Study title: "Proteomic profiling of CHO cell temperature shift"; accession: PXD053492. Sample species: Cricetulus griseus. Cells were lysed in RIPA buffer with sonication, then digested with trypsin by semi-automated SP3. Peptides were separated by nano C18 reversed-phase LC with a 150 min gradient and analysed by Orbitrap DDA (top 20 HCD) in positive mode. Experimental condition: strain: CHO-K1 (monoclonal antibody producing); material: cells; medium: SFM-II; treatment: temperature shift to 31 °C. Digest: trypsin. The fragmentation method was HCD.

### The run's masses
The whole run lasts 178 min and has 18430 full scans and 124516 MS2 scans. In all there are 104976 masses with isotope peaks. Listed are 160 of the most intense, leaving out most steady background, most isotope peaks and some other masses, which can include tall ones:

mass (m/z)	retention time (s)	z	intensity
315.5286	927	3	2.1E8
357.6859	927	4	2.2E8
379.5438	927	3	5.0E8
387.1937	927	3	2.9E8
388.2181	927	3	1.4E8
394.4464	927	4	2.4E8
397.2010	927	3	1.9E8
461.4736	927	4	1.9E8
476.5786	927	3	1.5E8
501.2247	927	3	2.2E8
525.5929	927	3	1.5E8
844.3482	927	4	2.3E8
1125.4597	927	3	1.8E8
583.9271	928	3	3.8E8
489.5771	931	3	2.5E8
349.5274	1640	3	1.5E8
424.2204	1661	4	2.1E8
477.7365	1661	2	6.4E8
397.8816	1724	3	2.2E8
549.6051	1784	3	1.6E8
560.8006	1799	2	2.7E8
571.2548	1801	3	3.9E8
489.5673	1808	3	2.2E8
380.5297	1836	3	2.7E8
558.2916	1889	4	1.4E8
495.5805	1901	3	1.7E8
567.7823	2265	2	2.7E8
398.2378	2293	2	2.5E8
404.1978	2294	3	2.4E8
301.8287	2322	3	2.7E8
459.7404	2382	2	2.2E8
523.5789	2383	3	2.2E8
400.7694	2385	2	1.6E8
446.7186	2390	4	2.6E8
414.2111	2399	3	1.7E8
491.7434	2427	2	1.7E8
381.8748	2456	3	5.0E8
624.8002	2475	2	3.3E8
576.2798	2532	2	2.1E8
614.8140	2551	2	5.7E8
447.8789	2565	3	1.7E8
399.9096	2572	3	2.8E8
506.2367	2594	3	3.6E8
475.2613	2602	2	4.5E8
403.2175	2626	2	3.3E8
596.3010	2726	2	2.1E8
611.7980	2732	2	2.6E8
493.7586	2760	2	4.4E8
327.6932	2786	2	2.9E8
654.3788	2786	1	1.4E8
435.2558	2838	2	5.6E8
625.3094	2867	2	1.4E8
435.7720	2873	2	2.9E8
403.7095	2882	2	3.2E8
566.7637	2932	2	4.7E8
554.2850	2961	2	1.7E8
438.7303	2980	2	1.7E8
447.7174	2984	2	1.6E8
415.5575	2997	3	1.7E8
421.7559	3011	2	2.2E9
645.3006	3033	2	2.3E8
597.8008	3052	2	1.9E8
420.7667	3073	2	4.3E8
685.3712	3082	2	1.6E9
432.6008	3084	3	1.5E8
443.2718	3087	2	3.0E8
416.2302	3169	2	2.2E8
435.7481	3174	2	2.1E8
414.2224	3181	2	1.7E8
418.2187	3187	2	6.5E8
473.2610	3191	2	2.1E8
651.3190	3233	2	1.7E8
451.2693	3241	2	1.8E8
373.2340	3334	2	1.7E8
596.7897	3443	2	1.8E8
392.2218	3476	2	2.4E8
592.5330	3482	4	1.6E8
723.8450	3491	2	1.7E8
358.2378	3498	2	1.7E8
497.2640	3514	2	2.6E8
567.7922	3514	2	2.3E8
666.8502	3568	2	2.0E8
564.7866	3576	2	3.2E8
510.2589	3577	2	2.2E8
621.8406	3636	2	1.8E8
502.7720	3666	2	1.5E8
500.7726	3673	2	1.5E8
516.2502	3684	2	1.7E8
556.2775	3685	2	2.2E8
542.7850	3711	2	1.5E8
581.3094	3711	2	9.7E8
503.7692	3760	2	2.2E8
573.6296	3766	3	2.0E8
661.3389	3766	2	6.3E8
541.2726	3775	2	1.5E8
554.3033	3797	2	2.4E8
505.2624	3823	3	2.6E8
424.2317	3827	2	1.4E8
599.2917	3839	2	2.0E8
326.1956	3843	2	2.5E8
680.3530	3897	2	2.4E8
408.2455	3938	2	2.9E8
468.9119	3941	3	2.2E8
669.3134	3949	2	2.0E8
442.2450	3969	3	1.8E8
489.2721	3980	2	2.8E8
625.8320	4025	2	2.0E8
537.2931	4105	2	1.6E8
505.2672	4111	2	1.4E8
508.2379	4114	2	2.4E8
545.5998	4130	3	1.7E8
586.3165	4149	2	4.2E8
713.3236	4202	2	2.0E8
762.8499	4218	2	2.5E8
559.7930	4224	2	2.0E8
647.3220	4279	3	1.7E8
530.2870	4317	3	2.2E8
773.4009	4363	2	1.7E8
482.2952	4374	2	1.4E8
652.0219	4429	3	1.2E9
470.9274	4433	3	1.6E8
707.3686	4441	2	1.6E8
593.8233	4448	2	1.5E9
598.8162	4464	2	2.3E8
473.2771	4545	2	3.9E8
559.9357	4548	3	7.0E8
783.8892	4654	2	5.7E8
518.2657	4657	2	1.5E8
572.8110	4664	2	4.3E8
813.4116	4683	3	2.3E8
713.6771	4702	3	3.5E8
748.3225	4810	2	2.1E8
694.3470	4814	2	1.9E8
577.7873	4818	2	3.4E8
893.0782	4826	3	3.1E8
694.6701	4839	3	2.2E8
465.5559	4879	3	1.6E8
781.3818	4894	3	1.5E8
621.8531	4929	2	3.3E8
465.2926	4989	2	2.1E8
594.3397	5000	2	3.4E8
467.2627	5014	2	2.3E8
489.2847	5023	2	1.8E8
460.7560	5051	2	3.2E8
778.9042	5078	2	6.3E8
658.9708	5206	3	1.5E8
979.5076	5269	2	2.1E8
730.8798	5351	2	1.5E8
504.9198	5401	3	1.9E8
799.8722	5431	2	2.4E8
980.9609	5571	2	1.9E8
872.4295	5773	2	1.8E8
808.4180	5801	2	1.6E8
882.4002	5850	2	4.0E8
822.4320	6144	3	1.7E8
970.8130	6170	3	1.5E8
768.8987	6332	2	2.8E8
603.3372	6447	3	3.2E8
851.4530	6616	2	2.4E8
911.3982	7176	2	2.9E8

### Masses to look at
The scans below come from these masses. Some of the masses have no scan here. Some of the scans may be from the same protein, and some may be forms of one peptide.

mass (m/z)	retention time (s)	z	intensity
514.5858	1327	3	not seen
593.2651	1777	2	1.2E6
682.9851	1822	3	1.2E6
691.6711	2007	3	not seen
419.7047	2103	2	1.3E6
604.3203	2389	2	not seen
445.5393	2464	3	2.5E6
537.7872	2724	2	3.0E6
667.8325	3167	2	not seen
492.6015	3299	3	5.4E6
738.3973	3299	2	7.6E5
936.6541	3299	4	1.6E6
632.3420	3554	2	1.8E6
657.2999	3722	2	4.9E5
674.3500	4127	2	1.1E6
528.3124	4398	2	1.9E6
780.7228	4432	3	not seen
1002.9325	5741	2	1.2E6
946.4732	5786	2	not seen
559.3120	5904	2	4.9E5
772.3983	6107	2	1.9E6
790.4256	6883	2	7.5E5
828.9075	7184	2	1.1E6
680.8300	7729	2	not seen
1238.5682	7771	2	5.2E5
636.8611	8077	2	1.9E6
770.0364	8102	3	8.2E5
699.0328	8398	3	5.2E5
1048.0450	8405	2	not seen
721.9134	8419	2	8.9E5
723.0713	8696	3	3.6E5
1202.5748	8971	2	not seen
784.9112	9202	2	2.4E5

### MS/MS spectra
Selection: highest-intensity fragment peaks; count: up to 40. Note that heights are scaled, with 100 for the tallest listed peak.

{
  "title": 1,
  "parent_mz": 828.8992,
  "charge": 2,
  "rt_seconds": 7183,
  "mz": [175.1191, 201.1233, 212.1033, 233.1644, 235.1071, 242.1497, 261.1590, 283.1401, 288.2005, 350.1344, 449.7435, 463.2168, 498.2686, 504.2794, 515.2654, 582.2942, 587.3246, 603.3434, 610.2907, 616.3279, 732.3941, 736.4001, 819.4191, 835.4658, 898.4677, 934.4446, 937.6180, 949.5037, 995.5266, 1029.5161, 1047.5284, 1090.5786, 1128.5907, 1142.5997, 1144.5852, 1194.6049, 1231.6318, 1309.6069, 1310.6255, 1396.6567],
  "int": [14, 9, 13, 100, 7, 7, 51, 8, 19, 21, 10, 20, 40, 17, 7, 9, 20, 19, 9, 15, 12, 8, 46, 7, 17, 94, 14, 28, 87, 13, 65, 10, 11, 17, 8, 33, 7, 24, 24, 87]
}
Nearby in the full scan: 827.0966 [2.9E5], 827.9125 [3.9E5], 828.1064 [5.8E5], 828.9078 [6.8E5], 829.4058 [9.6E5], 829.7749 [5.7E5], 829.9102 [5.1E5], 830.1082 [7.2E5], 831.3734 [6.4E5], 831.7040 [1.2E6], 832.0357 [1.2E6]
Potential peptides:
* FLSDFLDSEVSELR, 0.90
Fragment assignments:
175.1191  y1
201.1233  LS internal
233.1644  a2
261.1590  b2
288.2005  y2
350.1344  SDF internal
463.2168  b4
504.2794  y4
515.2654  y9-H2O++
582.2942  a5
603.3434  y5
610.2907  b5
732.3941  y6
819.4191  y7
934.4446  y8
1029.5161  y9-H2O
1047.5284  y9
1194.6049  y10
1309.6069  y11
1396.6567  y12
Probably mixed in: VHLTGIDVNPNALFPPVDFPAPR [z=3] - y5 587.3246, b7 736.4001, b8 835.4658, b9 949.5037, y9 995.5266, y10 1142.5997, b12 1231.6318

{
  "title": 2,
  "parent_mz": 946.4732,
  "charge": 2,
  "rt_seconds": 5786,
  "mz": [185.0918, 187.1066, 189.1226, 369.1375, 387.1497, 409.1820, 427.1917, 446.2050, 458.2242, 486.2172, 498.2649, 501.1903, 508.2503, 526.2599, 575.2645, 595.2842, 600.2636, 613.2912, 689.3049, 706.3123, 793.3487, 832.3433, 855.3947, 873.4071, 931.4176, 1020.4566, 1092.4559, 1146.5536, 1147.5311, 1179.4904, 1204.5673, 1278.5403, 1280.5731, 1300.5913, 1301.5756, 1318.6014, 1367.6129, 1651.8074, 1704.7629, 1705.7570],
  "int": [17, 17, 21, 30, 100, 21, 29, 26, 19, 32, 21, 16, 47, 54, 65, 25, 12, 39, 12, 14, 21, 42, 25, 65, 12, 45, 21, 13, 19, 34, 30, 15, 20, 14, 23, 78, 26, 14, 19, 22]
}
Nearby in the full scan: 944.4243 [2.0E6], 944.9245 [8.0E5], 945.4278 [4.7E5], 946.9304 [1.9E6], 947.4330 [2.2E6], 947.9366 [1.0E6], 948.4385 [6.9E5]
Potential peptides:
* IQYELVDISQDNALRD, 0.60
Fragment assignments:
1146.5536  y10

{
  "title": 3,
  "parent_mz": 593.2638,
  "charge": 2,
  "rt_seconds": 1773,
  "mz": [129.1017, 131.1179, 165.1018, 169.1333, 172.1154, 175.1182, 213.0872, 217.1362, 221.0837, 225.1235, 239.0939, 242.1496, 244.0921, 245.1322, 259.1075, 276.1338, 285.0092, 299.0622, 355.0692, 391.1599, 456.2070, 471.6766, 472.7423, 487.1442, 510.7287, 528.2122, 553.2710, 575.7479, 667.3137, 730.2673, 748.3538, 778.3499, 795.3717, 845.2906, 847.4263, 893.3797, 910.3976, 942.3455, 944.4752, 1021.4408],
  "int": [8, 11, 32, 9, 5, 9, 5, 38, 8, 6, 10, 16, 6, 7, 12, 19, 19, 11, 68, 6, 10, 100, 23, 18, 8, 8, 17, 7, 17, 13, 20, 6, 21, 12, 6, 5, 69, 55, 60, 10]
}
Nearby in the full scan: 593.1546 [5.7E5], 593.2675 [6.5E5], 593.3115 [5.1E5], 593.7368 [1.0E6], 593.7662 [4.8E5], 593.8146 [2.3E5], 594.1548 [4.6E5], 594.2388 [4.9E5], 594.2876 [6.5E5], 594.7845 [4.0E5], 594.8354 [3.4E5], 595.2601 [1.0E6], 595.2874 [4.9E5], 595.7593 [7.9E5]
Potential peptides:
* FQDQNGGYTR, 0.99
Fragment assignments:
175.1182  y1
259.1075  b2-NH3
276.1338  b2
391.1599  b3
510.7287  y9-H2O++
553.2710  y5
667.3137  y6
778.3499  y7-NH3
795.3717  y7
893.3797  y8-NH3
910.3976  y8

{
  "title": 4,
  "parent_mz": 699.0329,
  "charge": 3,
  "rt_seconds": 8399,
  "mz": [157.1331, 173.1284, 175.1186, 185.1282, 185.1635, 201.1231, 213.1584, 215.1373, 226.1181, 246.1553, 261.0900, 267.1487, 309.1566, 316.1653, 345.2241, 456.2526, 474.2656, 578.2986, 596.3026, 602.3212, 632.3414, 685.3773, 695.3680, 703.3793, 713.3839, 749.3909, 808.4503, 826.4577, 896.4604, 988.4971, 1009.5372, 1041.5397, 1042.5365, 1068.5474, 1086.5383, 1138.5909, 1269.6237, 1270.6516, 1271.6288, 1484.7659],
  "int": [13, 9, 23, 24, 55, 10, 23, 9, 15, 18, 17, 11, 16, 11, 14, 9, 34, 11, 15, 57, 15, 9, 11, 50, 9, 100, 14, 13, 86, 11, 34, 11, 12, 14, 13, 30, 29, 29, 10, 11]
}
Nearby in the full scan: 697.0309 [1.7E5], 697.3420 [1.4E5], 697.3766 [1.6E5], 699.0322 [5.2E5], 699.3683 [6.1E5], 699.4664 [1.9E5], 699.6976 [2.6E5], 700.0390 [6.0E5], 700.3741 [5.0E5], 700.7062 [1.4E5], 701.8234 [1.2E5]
Potential peptides:
* LVSSPQTIMELFFQEVAR, 0.99
Fragment assignments:
175.1186  y1
185.1635  a2
213.1584  b2
215.1373  TI internal
226.1181  PQ internal
246.1553  y2
261.0900  ME internal
345.2241  y3
456.2526  y4-H2O
474.2656  y4
602.3212  y5
695.3680  b7-H2O
713.3839  b7
749.3909  y6
808.4503  b8-H2O
826.4577  b8
896.4604  y7
1009.5372  y8
1068.5474  b10-H2O
1086.5383  b10
1138.5909  y9
1269.6237  y10

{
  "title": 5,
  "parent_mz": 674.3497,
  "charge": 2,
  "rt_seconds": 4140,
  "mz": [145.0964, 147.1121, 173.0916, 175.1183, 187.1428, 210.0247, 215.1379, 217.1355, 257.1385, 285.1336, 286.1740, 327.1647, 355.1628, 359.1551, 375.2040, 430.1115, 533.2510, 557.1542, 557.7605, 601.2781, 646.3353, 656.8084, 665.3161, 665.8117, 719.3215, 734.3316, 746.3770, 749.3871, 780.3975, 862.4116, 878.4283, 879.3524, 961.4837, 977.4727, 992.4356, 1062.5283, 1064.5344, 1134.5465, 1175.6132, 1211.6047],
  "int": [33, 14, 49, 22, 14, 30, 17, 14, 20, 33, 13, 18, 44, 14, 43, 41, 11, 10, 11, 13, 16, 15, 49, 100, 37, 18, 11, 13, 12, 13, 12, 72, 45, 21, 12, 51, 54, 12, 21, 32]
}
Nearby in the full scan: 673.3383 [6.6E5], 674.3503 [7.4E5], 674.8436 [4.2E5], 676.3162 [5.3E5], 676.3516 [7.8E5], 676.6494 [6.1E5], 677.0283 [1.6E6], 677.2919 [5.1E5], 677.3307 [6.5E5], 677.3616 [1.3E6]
Potential peptides:
* TALTSDILEEQK, 0.99
Fragment assignments:
145.0964  a2
147.1121  y1
173.0916  b2
286.1740  b3
533.2510  y4
646.3353  y5
961.4837  y8
1062.5283  y9
1175.6132  y10

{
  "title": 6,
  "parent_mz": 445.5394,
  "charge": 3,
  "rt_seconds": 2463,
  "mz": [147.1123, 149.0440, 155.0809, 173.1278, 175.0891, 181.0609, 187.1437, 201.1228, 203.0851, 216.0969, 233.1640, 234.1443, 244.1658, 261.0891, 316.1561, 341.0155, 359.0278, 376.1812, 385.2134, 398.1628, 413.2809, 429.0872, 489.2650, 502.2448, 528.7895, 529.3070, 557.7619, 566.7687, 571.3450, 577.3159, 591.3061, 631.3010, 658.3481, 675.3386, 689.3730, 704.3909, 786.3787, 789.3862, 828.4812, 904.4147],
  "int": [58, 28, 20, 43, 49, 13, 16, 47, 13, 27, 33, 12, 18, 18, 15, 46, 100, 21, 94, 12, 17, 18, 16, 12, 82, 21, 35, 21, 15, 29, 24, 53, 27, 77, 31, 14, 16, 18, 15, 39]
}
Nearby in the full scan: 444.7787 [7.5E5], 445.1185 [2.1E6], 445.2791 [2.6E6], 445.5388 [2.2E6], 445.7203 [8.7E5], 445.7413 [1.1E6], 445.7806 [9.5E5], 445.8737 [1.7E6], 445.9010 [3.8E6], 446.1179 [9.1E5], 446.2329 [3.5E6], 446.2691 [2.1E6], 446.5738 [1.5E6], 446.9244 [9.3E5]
Potential peptides:
* AMEVDMEERPK, 0.99
Fragment assignments:
147.1123  y1
175.0891  a2
203.0851  b2
244.1658  y2
502.2448  y8++
529.3070  y4
557.7619  y9-H2O++
566.7687  y9++
658.3481  y5
789.3862  y6
904.4147  y7

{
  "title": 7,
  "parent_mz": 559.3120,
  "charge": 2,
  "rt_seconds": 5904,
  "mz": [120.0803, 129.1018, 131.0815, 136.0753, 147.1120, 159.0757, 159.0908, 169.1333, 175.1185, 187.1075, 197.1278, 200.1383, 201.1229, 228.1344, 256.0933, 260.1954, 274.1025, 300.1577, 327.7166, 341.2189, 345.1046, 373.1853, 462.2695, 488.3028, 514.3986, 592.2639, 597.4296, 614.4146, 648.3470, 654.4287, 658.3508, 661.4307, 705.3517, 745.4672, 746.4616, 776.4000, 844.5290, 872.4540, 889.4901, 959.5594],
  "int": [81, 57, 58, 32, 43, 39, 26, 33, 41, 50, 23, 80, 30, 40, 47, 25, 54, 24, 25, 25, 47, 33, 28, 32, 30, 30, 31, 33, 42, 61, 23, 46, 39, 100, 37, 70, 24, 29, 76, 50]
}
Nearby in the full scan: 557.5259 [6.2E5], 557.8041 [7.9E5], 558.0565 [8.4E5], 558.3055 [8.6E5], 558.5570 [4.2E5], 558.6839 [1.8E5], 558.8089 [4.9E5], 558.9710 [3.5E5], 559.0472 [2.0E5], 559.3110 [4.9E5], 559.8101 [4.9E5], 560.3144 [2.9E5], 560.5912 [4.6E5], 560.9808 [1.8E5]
Potential peptides:
* NLLQWVTSR via the M+1 peak, 0.90
* SADVLRDTLK, 0.10
The evidence is split between these peptides.
Fragment assignments, taking the likeliest candidate:
159.0908  immonium W
175.1185  y1
200.1383  a2
228.1344  b2
341.2189  b3
462.2695  y4
648.3470  y5
776.4000  y6
889.4901  y7

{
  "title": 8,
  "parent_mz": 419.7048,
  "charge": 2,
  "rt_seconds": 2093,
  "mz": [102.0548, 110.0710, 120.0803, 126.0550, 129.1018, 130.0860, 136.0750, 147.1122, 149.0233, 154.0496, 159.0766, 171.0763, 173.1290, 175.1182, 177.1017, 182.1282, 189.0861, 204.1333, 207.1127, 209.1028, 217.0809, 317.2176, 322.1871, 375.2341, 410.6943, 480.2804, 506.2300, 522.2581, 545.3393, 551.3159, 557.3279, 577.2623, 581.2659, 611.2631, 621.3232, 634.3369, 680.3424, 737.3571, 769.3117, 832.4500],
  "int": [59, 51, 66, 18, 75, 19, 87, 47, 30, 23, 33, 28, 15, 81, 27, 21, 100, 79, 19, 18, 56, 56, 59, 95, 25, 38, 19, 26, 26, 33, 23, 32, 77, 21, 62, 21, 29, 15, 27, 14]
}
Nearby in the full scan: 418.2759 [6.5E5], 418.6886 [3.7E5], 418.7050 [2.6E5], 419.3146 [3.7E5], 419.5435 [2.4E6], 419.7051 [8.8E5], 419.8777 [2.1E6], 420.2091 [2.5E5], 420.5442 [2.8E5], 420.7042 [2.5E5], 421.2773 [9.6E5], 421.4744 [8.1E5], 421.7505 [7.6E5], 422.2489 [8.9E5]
Potential peptides:
* TGVSGDFR, 0.99
Fragment assignments:
120.0803  immonium F
159.0766  b2
175.1182  y1
322.1871  y2
410.6943  p-H2O++
581.2659  y5
680.3424  y6
737.3571  y7
Probably mixed in: M[Oxidation]KETAEAYLGK [z=3] - y1 147.1122, y2 204.1333, y3 317.2176, y4 480.2804, b4 506.2300, y5 551.3159, b5 577.2623

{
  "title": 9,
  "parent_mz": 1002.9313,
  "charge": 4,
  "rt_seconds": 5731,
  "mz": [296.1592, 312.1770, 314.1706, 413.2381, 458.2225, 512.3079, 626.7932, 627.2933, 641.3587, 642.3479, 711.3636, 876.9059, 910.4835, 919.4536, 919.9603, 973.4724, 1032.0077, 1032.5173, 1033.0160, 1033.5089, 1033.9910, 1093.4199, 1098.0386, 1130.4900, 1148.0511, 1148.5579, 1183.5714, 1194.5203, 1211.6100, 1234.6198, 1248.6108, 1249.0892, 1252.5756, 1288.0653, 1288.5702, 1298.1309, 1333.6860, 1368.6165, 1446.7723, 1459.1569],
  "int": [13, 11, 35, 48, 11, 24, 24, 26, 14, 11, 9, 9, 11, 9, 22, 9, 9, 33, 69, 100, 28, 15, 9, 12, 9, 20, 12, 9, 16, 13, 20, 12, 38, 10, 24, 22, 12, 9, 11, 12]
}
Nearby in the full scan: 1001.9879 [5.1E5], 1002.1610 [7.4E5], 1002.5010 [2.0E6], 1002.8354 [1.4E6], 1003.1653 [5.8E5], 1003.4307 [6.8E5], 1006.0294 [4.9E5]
Potential peptides:
* GTMC[Carbamidomethyl]MQQQQPMLSTQDFNMAAEIDPQNSDVYHHR, 0.60
Fragment assignments:
312.1770  y2
626.7932  y10++
627.2933  y10++ M+1
711.3636  y5
1093.4199  b9
1252.5756  y10
1288.0653  y22++
1288.5702  y22++ M+1

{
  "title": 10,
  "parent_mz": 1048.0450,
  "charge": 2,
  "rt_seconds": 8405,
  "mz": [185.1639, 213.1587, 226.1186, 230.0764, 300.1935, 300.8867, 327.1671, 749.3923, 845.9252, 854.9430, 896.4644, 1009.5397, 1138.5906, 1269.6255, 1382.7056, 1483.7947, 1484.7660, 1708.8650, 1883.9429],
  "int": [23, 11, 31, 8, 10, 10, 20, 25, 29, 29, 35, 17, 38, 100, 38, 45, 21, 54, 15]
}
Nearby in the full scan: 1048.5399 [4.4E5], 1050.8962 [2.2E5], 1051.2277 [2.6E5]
The same neutral mass as scan 4, at another charge and at about the same time. The peaks in common include scan 4's b2, y6, y7, y8, y9 and y10.
Potential peptides:
* LVSSPQTIMELFFQEVAR, 0.99
Fragment assignments:
185.1639  a2
213.1587  b2
226.1186  PQ internal
300.1935  b3
327.1671  PQT internal
749.3923  y6
845.9252  y14-H2O++
854.9430  y14++
896.4644  y7
1009.5397  y8
1138.5906  y9
1269.6255  y10
1382.7056  y11
1708.8650  y14

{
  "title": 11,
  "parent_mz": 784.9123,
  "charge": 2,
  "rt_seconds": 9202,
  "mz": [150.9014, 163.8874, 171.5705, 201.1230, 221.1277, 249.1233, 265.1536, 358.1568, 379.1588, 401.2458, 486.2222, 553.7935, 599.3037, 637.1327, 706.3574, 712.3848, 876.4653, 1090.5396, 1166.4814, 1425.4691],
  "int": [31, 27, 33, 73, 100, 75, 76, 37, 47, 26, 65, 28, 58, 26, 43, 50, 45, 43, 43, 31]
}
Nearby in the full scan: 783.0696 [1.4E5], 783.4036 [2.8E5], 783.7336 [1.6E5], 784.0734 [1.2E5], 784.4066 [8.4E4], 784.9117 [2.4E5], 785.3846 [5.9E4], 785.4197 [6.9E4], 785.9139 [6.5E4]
Potential peptides:
* DLEQILSQYITFV, 0.99
Fragment assignments:
201.1230  a2
221.1277  TF-CO internal
249.1233  TF internal
265.1536  y2
358.1568  b3
379.1588  SQY internal
486.2222  b4
599.3037  b5
712.3848  b6
1090.5396  b9

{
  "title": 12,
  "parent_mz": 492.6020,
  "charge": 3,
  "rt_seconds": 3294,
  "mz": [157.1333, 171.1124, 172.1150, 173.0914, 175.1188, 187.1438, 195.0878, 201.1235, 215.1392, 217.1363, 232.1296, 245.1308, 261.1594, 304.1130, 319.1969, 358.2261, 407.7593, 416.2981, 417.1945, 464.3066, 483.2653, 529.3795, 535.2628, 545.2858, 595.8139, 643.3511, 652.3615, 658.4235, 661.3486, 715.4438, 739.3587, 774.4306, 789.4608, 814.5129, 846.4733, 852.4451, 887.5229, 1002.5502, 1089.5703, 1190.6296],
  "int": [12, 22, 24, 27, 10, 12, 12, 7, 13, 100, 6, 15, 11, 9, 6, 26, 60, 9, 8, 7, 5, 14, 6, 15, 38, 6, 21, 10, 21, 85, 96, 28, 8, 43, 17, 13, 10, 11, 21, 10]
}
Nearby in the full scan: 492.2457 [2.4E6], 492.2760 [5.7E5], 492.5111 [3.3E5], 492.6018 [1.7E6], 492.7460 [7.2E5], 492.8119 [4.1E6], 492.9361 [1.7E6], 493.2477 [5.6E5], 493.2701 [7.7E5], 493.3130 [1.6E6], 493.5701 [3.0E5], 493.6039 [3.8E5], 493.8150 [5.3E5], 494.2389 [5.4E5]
Against scan 5, this peptide measures about 128.10 Da heavier. Shared peaks include that scan's b2. Shifted by that mass: that scan's y4 to 661.3486 (y5 here), y5 to 774.4306 (y6 here), y8 to 1089.5703 (y9 here), y9 to 1190.6296 (y10 here).
Potential peptides:
* TALTSDILEEQKK, 0.99
Fragment assignments:
173.0914  b2
304.1130  TSD internal
417.1945  LTSD internal
545.2858  y9++
595.8139  y10++
643.3511  y5-H2O
652.3615  y11++
661.3486  y5
774.4306  y6
887.5229  y7
1002.5502  y8
1089.5703  y9
1190.6296  y10
Probably mixed in: GLVGEIIKR [z=2] - b2 171.1124, y1 175.1188, y3 416.2981, y4 529.3795, y5 658.4235, y6 715.4438, y7 814.5129

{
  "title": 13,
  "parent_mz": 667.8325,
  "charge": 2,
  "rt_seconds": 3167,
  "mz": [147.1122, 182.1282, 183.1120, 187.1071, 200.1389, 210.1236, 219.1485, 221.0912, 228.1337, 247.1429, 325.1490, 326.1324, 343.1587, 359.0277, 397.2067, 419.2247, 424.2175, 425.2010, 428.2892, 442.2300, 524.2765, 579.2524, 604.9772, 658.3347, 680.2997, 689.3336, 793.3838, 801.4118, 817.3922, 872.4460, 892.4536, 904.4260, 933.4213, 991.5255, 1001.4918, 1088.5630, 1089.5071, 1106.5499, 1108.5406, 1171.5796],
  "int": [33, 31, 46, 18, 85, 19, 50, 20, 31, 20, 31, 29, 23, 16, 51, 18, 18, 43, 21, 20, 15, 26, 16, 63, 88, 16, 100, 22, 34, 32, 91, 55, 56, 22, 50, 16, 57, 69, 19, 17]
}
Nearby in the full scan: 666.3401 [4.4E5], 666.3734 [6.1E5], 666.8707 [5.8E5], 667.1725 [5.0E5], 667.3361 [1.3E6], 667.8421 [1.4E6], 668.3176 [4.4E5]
Potential peptides:
* YGIEAYEAYKK, 0.90
Fragment assignments:
147.1122  y1
221.0912  b2
801.4118  y6
872.4460  y7
1001.4918  y8
Probably mixed in: QVDVVITC[Carbamidomethyl]TGNK [z=2] - b2 228.1337, b3 343.1587, y4 419.2247, b4 442.2300, y5 579.2524, y6 680.2997, y7 793.3838, y8 892.4536, y9 991.5255, y10 1106.5499

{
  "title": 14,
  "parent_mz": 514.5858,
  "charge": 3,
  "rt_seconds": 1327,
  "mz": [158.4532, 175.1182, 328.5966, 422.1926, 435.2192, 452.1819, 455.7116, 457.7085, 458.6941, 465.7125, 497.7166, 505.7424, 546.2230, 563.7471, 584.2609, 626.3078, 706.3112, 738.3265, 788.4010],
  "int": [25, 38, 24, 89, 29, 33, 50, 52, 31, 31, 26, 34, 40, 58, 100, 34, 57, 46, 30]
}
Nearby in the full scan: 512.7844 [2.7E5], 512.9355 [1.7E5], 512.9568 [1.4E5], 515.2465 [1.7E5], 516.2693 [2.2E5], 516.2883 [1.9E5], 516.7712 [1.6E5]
Potential peptides: no confident match

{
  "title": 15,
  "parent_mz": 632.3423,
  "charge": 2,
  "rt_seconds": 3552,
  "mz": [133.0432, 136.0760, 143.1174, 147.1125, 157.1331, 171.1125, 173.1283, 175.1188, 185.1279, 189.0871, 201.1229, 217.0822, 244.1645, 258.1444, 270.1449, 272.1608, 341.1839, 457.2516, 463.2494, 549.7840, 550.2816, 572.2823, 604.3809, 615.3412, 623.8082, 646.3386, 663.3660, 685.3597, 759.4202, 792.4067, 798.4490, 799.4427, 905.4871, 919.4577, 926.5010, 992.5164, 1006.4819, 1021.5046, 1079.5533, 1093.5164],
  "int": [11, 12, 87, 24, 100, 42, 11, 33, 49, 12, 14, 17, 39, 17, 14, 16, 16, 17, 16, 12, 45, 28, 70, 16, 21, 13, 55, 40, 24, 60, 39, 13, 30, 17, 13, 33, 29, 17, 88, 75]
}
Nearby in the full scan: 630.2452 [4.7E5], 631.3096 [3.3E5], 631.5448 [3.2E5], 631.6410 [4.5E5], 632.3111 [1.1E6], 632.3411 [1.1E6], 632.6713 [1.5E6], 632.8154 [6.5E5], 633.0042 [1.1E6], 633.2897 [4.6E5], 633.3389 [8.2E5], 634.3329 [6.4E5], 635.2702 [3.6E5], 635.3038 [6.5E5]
Potential peptides:
* ALSSLELSSGATK, 0.99
Fragment assignments:
147.1125  y1
157.1331  a2
173.1283  LS-CO internal
185.1279  b2
201.1229  LS internal
244.1645  a3
272.1608  b3
341.1839  b4-H2O
463.2494  y5
550.2816  y6
646.3386  y7-NH3
663.3660  y7
792.4067  y8
905.4871  y9
992.5164  y10
1079.5533  y11
Probably mixed in: AVSSC[Carbamidomethyl]LEQLEK [z=2] - b2 171.1125, b3 258.1444, y6 759.4202, y7 919.4577, y8 1006.4819, y9 1093.5164

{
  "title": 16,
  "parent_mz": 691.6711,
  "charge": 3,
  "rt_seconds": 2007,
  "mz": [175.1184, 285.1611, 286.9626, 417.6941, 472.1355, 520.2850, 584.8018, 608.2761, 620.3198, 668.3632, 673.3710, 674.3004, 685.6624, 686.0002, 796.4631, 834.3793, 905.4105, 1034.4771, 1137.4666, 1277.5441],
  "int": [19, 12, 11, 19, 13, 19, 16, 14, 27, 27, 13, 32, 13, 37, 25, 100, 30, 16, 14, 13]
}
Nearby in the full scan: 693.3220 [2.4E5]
Potential peptides:
* DRPVSLKNEEAPESTEGSK, 0.90
Fragment assignments:
417.6941  y8++
520.2850  b9++
584.8018  b10++
620.3198  b11++
668.3632  b6
685.6624  p-H2O+++
686.0002  p-NH3+++
796.4631  b7
834.3793  y8
905.4105  y9
1034.4771  y10
1277.5441  y12

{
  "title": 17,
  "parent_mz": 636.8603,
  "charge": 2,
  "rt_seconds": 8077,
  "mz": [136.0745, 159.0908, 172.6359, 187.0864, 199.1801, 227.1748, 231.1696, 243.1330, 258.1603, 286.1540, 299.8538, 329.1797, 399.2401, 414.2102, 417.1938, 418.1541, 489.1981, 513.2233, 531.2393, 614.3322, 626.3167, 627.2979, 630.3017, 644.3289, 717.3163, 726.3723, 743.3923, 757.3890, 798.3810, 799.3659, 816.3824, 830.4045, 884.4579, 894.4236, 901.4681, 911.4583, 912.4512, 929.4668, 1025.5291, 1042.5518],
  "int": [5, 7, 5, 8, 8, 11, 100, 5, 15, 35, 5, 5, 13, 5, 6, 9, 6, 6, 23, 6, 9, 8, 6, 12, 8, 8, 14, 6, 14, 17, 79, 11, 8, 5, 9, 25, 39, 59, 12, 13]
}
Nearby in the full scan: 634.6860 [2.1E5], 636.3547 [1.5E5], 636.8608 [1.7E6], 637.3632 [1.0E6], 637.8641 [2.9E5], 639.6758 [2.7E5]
Potential peptides:
* VWINTSDIILV, 0.99
Fragment assignments:
159.0908  immonium W
199.1801  II-CO internal
227.1748  II internal
231.1696  y2
258.1603  a2
286.1540  b2
329.1797  INT internal
399.2401  b3
414.2102  WIN internal
417.1938  TSDI internal
418.1541  NTSD internal
614.3322  b5
798.3810  b7-H2O
799.3659  b7-NH3
816.3824  b7
911.4583  b8-H2O
912.4512  b8-NH3
929.4668  b8
1025.5291  b9-NH3
1042.5518  b9

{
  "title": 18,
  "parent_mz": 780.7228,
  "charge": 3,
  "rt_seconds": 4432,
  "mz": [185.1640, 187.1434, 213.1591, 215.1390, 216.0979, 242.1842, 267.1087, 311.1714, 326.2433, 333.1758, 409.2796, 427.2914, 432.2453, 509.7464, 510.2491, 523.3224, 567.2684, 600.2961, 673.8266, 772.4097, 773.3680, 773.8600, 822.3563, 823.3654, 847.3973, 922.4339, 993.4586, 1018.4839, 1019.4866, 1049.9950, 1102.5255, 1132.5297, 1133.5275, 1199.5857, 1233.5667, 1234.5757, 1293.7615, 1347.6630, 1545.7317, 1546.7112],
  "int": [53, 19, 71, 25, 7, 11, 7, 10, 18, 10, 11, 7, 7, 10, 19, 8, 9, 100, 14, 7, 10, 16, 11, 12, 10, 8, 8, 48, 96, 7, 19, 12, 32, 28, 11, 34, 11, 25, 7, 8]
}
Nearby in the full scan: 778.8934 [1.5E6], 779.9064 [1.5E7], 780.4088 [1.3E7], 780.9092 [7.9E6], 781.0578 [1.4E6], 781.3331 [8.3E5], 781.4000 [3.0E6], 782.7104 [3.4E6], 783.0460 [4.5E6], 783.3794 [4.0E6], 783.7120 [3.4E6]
Potential peptides:
* IKIYEFPETDDEEEN[Deamidated]KLVK, 0.45
Fragment assignments:
242.1842  b2
773.8600  y13++
847.3973  y14++
993.4586  y16++
1049.9950  y17++
1546.7112  y13

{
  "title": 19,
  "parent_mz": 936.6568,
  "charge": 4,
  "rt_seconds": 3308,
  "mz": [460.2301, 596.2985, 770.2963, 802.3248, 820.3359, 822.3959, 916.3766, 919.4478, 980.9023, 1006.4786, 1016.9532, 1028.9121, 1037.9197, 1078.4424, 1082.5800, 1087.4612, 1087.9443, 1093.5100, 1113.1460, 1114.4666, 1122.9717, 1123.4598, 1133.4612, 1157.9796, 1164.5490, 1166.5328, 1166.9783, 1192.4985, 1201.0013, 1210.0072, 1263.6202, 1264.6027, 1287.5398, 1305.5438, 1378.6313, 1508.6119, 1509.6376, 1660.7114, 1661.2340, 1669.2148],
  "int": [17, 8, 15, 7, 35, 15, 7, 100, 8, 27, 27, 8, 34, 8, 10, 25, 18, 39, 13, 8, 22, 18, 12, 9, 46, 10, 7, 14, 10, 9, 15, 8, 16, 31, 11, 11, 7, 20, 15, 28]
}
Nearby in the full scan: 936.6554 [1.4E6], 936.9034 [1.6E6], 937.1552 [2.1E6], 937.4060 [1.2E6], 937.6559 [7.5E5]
Potential peptides: unassigned

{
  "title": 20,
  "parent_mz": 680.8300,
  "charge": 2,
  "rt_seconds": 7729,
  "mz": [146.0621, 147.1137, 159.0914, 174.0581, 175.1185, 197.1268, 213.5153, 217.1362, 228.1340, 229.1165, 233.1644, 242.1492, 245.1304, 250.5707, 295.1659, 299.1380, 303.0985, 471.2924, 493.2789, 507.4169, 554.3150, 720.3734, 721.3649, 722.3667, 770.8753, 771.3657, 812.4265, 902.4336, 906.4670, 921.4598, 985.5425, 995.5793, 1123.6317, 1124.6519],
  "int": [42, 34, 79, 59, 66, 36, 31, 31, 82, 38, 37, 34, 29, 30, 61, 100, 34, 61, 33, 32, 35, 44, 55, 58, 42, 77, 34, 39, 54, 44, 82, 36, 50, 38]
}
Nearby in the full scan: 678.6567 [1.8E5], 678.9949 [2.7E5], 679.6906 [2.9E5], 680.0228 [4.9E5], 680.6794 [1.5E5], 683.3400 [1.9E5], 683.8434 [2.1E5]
Potential peptides: unknown

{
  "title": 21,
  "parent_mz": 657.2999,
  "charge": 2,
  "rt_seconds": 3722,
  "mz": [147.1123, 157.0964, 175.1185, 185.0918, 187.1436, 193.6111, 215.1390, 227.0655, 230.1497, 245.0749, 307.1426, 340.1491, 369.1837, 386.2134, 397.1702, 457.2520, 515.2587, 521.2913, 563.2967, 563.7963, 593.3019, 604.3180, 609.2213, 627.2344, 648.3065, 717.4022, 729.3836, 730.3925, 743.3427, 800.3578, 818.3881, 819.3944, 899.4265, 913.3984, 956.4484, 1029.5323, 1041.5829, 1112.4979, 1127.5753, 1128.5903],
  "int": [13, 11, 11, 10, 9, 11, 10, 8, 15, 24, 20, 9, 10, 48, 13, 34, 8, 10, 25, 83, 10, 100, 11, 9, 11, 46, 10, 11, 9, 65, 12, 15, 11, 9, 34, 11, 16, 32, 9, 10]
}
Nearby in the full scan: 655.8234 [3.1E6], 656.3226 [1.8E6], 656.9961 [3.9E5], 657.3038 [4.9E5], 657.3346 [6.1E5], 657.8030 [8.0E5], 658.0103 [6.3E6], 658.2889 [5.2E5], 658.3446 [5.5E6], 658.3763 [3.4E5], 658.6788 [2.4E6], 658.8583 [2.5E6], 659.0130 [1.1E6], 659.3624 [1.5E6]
Potential peptides:
* EDIGVGSYSVC[Carbamidomethyl]K, 0.99
Fragment assignments:
147.1123  y1
227.0655  b2-H2O
245.0749  b2
307.1426  y2
340.1491  b3-H2O
397.1702  b4-H2O
743.3427  y6
800.3578  y7
899.4265  y8
956.4484  y9

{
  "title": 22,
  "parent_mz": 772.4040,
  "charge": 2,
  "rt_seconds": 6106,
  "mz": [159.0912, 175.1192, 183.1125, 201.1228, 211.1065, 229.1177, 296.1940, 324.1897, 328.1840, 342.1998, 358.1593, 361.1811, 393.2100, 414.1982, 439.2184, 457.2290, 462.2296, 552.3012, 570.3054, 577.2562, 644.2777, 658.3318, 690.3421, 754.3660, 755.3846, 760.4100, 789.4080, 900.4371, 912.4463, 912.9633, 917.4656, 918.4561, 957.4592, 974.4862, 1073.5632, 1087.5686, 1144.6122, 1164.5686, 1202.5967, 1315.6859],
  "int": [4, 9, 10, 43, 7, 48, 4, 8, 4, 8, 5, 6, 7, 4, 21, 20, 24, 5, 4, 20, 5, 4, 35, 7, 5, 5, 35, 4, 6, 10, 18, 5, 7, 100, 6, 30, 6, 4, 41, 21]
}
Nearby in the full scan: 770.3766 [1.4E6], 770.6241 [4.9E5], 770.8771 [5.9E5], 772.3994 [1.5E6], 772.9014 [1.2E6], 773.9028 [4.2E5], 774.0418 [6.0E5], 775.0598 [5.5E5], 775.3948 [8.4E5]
Potential peptides:
* EVLDLGQVLDTGER, 0.90
Fragment assignments:
175.1192  y1
201.1228  a2
211.1065  b2-H2O
229.1177  b2
324.1897  b3-H2O
328.1840  VLD internal
342.1998  b3
361.1811  y3
414.1982  DLGQ internal
439.2184  b4-H2O
457.2290  b4
462.2296  y4
552.3012  b5-H2O
570.3054  b5
577.2562  y5
690.3421  y6
755.3846  b7
789.4080  y7
900.4371  y8-NH3
917.4656  y8
957.4592  y9-NH3
974.4862  y9
1087.5686  y10
1202.5967  y11
1315.6859  y12

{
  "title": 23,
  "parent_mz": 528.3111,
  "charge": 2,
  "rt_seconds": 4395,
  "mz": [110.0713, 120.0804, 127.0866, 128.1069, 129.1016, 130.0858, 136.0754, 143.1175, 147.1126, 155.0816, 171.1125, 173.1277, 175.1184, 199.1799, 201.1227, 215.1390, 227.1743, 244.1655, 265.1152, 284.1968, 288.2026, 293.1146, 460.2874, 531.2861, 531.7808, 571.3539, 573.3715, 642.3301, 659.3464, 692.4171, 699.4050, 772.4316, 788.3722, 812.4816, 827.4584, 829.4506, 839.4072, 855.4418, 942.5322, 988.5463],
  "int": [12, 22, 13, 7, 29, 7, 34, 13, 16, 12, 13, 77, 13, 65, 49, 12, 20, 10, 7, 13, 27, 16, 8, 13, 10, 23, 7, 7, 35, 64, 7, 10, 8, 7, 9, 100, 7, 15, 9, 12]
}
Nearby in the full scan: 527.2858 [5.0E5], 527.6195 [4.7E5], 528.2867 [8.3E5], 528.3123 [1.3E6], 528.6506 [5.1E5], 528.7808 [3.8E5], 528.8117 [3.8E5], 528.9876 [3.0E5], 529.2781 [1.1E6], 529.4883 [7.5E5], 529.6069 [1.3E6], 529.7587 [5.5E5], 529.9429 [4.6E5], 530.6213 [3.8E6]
Potential peptides:
* LLGLQQDLR, 0.99
Fragment assignments:
175.1184  y1
199.1799  a2
227.1743  b2
284.1968  b3
288.2026  y2
531.2861  y4
659.3464  y5
772.4316  y6
829.4506  y7
942.5322  y8

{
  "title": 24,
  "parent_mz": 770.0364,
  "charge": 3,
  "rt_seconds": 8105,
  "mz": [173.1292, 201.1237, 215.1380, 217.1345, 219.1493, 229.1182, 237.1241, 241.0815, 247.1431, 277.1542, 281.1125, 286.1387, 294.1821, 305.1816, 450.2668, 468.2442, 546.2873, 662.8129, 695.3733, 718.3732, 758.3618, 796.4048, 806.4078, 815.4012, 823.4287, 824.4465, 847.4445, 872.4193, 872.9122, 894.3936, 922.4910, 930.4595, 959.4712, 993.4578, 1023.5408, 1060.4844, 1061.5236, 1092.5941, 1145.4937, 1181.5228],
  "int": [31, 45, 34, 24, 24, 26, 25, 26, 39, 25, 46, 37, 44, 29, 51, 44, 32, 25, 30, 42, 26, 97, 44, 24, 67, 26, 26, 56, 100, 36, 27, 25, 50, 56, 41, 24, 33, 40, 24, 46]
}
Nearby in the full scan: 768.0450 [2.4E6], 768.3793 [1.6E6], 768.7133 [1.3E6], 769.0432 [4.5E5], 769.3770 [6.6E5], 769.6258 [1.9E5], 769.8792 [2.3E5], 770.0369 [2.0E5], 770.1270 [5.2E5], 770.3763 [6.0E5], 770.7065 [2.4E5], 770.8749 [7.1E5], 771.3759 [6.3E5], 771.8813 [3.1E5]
Potential peptides:
* YPEDLEFVYETVQNIYSAK, 0.90
Fragment assignments:
201.1237  y2-NH3
305.1816  y3
468.2442  y4
695.3733  y6
806.4078  y7-NH3
823.4287  y7
894.3936  b7
922.4910  y8
993.4578  b8
1023.5408  y9

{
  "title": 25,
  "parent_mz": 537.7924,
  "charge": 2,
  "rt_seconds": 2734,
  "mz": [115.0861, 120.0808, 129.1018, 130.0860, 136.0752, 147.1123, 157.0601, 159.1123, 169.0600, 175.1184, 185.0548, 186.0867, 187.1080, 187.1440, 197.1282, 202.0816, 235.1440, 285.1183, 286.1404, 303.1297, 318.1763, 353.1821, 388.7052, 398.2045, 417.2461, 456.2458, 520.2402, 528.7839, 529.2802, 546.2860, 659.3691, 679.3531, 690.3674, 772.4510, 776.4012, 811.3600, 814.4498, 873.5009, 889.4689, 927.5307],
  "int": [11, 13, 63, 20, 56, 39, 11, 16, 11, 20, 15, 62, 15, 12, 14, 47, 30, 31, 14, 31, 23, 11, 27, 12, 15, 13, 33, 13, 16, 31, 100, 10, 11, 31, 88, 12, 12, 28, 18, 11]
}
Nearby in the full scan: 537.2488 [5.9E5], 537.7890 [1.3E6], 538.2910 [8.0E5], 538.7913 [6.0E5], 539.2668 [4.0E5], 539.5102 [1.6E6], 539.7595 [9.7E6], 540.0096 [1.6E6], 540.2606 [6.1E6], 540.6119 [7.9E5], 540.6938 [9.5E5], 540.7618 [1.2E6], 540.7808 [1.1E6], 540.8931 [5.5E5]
Potential peptides:
* SNTIIEVNGK, 0.99
Fragment assignments:
129.1018  y1-H2O
130.0860  y1-NH3
147.1123  y1
185.0548  b2-NH3
187.1080  y2-NH3
202.0816  b2
285.1183  b3-H2O
303.1297  b3
318.1763  y3
398.2045  b4-H2O
417.2461  y4
456.2458  IEVN internal
528.7839  p-H2O++
529.2802  p-NH3++
546.2860  y5
659.3691  y6
772.4510  y7
873.5009  y8

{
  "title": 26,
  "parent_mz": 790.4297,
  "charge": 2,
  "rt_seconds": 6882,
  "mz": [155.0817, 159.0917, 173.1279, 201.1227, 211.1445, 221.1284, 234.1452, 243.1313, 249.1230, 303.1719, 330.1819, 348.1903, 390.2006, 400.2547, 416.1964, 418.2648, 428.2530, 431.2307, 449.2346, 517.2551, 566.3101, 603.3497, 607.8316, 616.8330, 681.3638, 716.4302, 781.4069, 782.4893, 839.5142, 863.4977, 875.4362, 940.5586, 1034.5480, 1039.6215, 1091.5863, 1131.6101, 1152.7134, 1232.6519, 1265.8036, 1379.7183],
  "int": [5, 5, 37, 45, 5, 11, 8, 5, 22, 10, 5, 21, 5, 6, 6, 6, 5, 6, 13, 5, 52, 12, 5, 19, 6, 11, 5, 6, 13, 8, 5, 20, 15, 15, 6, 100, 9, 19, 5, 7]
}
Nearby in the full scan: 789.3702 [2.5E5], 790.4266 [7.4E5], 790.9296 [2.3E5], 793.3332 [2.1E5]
Potential peptides:
* SLFTPGNFINAALSK, 0.90
Fragment assignments:
155.0817  PG internal
173.1279  a2
201.1227  b2
221.1284  FT-CO internal
234.1452  y2
249.1230  FT internal
330.1819  b3-H2O
348.1903  b3
400.2547  y4-H2O
418.2648  y4
431.2307  b4-H2O
449.2346  b4
566.3101  y11++
603.3497  y6
607.8316  y12-H2O++
616.8330  y12++
681.3638  y13-H2O++
716.4302  y7
781.4069  p-H2O++
863.4977  y8
1034.5480  y10
1131.6101  y11
1232.6519  y12
1379.7183  y13

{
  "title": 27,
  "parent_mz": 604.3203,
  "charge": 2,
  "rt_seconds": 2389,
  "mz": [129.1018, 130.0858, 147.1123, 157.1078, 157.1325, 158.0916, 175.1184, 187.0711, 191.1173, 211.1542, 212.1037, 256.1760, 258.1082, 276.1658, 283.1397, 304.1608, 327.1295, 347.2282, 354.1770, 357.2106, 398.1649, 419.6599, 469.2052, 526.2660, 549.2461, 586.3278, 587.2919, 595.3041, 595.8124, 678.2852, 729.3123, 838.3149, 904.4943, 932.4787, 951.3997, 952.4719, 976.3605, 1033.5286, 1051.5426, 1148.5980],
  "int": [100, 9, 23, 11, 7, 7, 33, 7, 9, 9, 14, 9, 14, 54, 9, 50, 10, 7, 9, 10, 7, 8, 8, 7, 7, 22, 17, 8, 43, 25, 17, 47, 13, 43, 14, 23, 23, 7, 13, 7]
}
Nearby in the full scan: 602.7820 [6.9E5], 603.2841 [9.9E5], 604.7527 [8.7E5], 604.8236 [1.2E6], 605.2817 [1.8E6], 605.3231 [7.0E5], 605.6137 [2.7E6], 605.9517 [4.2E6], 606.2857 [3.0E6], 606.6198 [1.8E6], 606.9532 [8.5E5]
Potential peptides:
* RVPYSLSETR, 0.90
Fragment assignments:
157.1078  y1-H2O
158.0916  y1-NH3
175.1184  y1
256.1760  b2
276.1658  y2
595.8124  p-NH3++
932.4787  b8
952.4719  y8
1033.5286  b9
1051.5426  y9

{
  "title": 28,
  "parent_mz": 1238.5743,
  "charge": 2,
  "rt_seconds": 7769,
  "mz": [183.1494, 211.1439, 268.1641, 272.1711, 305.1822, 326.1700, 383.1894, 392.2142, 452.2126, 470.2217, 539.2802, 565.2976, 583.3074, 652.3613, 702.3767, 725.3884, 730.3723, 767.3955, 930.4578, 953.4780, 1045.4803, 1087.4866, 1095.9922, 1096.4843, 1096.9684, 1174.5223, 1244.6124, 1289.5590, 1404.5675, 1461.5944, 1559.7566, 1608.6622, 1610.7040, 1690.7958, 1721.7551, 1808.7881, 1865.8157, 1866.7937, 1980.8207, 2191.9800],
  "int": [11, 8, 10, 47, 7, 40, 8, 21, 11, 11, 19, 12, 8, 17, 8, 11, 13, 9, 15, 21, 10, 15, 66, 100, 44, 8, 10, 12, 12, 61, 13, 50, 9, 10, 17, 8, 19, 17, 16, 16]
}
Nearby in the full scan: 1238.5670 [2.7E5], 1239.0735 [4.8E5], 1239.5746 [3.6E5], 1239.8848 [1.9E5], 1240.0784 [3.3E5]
Potential peptides:
* VSVPLDGSLFGDDEDYDLFSSAK, 0.99
Fragment assignments:
183.1494  PL-CO internal
211.1439  PL internal
268.1641  b3-H2O
305.1822  y3
326.1700  PLD internal
383.1894  PLDG internal
392.2142  y4
470.2217  PLDGS internal
539.2802  y5
583.3074  PLDGSL internal
652.3613  y6
767.3955  y7
930.4578  y8
1045.4803  y9
1087.4866  y20-NH3++
1095.9922  y20++
1096.4843  y20++ M+1
1174.5223  y10
1289.5590  y11
1404.5675  y12
1461.5944  y13
1608.6622  y14
1721.7551  y15
1808.7881  y16
1865.8157  y17
1980.8207  y18

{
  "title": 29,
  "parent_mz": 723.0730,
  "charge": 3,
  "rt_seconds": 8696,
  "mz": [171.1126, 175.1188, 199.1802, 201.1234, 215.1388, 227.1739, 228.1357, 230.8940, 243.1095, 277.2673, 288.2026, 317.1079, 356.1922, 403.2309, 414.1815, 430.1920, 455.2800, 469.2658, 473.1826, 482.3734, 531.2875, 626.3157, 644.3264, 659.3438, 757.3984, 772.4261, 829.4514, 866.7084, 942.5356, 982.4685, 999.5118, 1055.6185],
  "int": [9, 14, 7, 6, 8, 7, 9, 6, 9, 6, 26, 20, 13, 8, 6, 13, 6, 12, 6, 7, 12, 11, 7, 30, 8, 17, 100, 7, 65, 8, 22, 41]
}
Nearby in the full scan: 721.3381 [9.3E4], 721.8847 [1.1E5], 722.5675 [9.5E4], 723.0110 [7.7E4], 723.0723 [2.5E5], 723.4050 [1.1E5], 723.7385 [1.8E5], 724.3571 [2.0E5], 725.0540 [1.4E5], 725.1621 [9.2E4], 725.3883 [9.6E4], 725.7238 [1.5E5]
Relative to scan 23, this peptide measures about 1111.59 Da heavier. Shared peaks include that scan's y1, y2, y4, y5, y6, y7 and y8.
Potential peptides:
* DSNLTLLNQLLLGLQQDLR, 0.99
Fragment assignments:
171.1126  LG internal
175.1188  y1
199.1802  LL-CO internal
215.1388  LT internal
227.1739  LL internal
228.1357  NL internal
243.1095  NQ internal
288.2026  y2
317.1079  b3
356.1922  LNQ internal
403.2309  y3
430.1920  b4
531.2875  y4
626.3157  b6-H2O
644.3264  b6
659.3438  y5
757.3984  b7
772.4261  y6
829.4514  y7
942.5356  y8
999.5118  b9
1055.6185  y9

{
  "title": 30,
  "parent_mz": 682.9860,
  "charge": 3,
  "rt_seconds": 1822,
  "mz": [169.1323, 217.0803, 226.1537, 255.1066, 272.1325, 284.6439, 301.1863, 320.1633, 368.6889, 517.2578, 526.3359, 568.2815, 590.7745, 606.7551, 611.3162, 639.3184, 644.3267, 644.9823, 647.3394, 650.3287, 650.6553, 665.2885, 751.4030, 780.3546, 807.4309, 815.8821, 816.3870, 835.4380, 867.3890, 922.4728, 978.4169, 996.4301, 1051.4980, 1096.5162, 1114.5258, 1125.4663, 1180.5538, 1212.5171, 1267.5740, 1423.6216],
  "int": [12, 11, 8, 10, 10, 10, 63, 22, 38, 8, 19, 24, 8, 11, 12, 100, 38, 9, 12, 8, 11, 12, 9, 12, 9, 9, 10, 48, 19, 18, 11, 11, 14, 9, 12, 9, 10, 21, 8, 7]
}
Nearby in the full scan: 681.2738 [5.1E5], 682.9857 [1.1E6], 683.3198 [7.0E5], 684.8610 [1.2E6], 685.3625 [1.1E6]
Potential peptides:
* DRPAQAPVSEESSS[Phospho]PKPGK, 0.85
* DRPAQAPVSEESS[Phospho]SPKPGK, 0.10
The doubt is over which residue is modified.
Fragment assignments, taking the likeliest candidate:
217.0803  SE internal
226.1537  PK internal
255.1066  b2-NH3
272.1325  b2
284.6439  b5++
301.1863  y3
320.1633  b6++
368.6889  b7++
517.2578  b10-H2O++
526.3359  y5
568.2815  b5
590.7745  b11++
606.7551  y11++
639.3184  b6
650.3287  p-H3PO4+++
780.3546  y7
835.4380  b8
867.3890  y8
922.4728  b9
978.4169  y9-H2O
996.4301  y9
1051.4980  b10
1114.5258  y11-H3PO4
1125.4663  y10
1180.5538  b11
1212.5171  y11
1267.5740  b12
1423.6216  b14-H3PO4

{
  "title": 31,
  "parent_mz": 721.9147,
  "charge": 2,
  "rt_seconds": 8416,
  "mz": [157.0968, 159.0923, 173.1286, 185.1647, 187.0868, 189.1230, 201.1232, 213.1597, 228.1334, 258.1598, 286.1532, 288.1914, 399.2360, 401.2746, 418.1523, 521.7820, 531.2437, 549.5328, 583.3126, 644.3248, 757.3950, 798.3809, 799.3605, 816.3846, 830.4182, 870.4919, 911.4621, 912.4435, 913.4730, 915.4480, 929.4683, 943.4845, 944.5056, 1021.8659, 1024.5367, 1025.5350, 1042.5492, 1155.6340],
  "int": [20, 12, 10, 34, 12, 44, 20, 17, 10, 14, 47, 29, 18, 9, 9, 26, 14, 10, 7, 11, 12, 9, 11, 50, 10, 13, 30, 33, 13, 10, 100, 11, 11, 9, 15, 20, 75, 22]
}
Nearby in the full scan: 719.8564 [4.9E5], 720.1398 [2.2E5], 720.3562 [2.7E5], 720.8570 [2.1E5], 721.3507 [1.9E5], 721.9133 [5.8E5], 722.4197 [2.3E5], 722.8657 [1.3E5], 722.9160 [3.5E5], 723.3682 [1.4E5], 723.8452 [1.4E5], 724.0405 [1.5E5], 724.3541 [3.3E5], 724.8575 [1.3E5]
Relative to scan 17, the neutral mass is about 170.11 Da heavier. Shared peaks include that scan's b2, b3, b7, b8 and b9. Moved by the same mass: scan 17's y2 to 401.2746 (y4 here).
Potential peptides:
* VWINTSDIILVGL, 0.99
Fragment assignments:
157.0968  VG internal
159.0923  immonium W
185.1647  LV-CO internal
189.1230  y2
213.1597  LV internal
228.1334  IN internal
258.1598  a2
286.1532  b2
288.1914  y3
399.2360  b3
401.2746  y4
418.1523  NTSD internal
798.3809  b7-H2O
799.3605  b7-NH3
816.3846  b7
911.4621  b8-H2O
912.4435  b8-NH3
929.4683  b8
1024.5367  b9-H2O
1025.5350  b9-NH3
1042.5492  b9
1155.6340  b10

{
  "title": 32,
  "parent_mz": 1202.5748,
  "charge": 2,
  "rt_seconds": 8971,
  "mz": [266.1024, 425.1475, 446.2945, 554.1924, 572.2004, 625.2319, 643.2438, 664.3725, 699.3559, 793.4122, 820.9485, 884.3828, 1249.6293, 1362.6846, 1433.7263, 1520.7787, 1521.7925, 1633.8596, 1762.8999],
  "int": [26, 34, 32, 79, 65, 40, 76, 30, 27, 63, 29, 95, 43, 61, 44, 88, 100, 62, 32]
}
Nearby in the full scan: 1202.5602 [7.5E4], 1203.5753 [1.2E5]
Potential peptides:
* C[Pyro-carbamidomethyl]TPTEAQLSAIDDLIESMSLVK, 0.35
Fragment assignments:
425.1475  b4-H2O
446.2945  y4
554.1924  b5-H2O
572.2004  b5
625.2319  b6-H2O
643.2438  b6
664.3725  y6
793.4122  y7
884.3828  b8
1249.6293  y11
1520.7787  y14
1521.7925  y14 M+1
1633.8596  y15

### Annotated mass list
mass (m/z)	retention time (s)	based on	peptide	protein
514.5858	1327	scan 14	unassigned	-
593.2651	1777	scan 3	FQDQNGGYTR	Mrpl17
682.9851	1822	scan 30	DRPAQAPVSEESSS[Phospho]PKPGK (site uncertain)	Washc2
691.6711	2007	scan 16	DRPVSLKNEEAPESTEGSK	Washc2
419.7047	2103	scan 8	TGVSGDFR	Nqo2
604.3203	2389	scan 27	RVPYSLSETR	Cnpy4
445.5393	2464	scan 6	AMEVDMEERPK	Nop16
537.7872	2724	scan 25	SNTIIEVNGK	Septin7
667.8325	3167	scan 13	YGIEAYEAYKK	Nqo2
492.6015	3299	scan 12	TALTSDILEEQKK	Nqo2
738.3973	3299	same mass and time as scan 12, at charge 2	TALTSDILEEQKK	Nqo2
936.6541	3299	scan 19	unassigned	-
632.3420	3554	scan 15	ALSSLELSSGATK	Ncapg
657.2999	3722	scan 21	EDIGVGSYSVC[Carbamidomethyl]K	non-specific serine/threonine protein kinase (A0A061I1H8)
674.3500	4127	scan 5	TALTSDILEEQK	Nqo2
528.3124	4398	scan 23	LLGLQQDLR	Mrpl17
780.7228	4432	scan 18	IKIYEFPETDDEEEN[Deamidated]KLVK (only a guess)	Septin7, if the peptide is right
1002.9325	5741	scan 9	GTMC[Carbamidomethyl]MQQQQPMLSTQDFNMAAEIDPQNSDVYHHR (uncertain)	Mitochondrial import receptor subunit TOM70 (A0A8C2L7S6), if the peptide is right
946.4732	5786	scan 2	IQYELVDISQDNALRD (uncertain)	Sh3bgrl3, if the peptide is right
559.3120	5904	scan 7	NLLQWVTSR via the M+1 peak	-
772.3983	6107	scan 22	EVLDLGQVLDTGER	Cnpy4
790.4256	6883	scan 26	SLFTPGNFINAALSK	Nup160
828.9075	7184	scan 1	FLSDFLDSEVSELR	Ncapg
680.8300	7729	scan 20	unassigned	-
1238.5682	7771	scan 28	VSVPLDGSLFGDDEDYDLFSSAK	Washc2
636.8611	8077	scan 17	VWINTSDIILV	non-specific serine/threonine protein kinase (A0A061I1H8)
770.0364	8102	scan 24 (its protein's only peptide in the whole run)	YPEDLEFVYETVQNIYSAK	Fbxo21 (rests on one peptide)
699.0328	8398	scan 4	LVSSPQTIMELFFQEVAR	Nup160
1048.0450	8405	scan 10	LVSSPQTIMELFFQEVAR	Nup160
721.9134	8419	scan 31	VWINTSDIILVGL	non-specific serine/threonine protein kinase (A0A061I1H8)
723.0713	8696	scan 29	DSNLTLLNQLLLGLQQDLR	Mrpl17
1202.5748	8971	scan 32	C[Pyro-carbamidomethyl]TPTEAQLSAIDDLIESMSLVK (only a guess)	X-ray repair cross-complementing protein 5 (A0A061IJV7), if the peptide is right
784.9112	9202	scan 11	DLEQILSQYITFV	Uck2

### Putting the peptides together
- Scans 1 and 15: 2 peptides of Condensin complex subunit 3 isoform X1 (Ncapg, A0A9J7EZH4). These scans cover residues 692-705 and 850-862 of its 1003 residues.
- Scans 3, 23 and 29: 3 peptides of Large ribosomal subunit protein bL17m (Mrpl17, G3IDE2). These scans cover residues 97-106 and 140-158 of its 176 residues.
- Scans 4, 10 and 26: 2 peptides of Nuclear pore complex protein Nup160 (Nup160, A0A8C2MZK6). These scans cover residues 426-440 and 781-798 of its 1402 residues.
- Scans 5, 8, 12 and 13: 4 peptides of Ribosyldihydronicotinamide dehydrogenase [quinone] (Nqo2, G3IEG3). These scans cover residues 68-91 and 159-166 of its 231 residues.
- Scans 16, 28 and 30: 3 peptides of WASH complex subunit 2 (Washc2, Q91Y25). These scans cover residues 374-392, 846-868 and 883-901 of its 1317 residues.
- Scans 17, 21 and 31: 3 peptides of non-specific serine/threonine protein kinase (H671_xg19889, A0A061I1H8). These scans cover residues 422-433 and 829-841 of its 904 residues.
- Scans 22 and 27: 2 peptides of Protein canopy homolog 4 isoform X1 (Cnpy4, A0A9J7JPI0). These scans cover residues 66-79 and 82-91 of its 242 residues.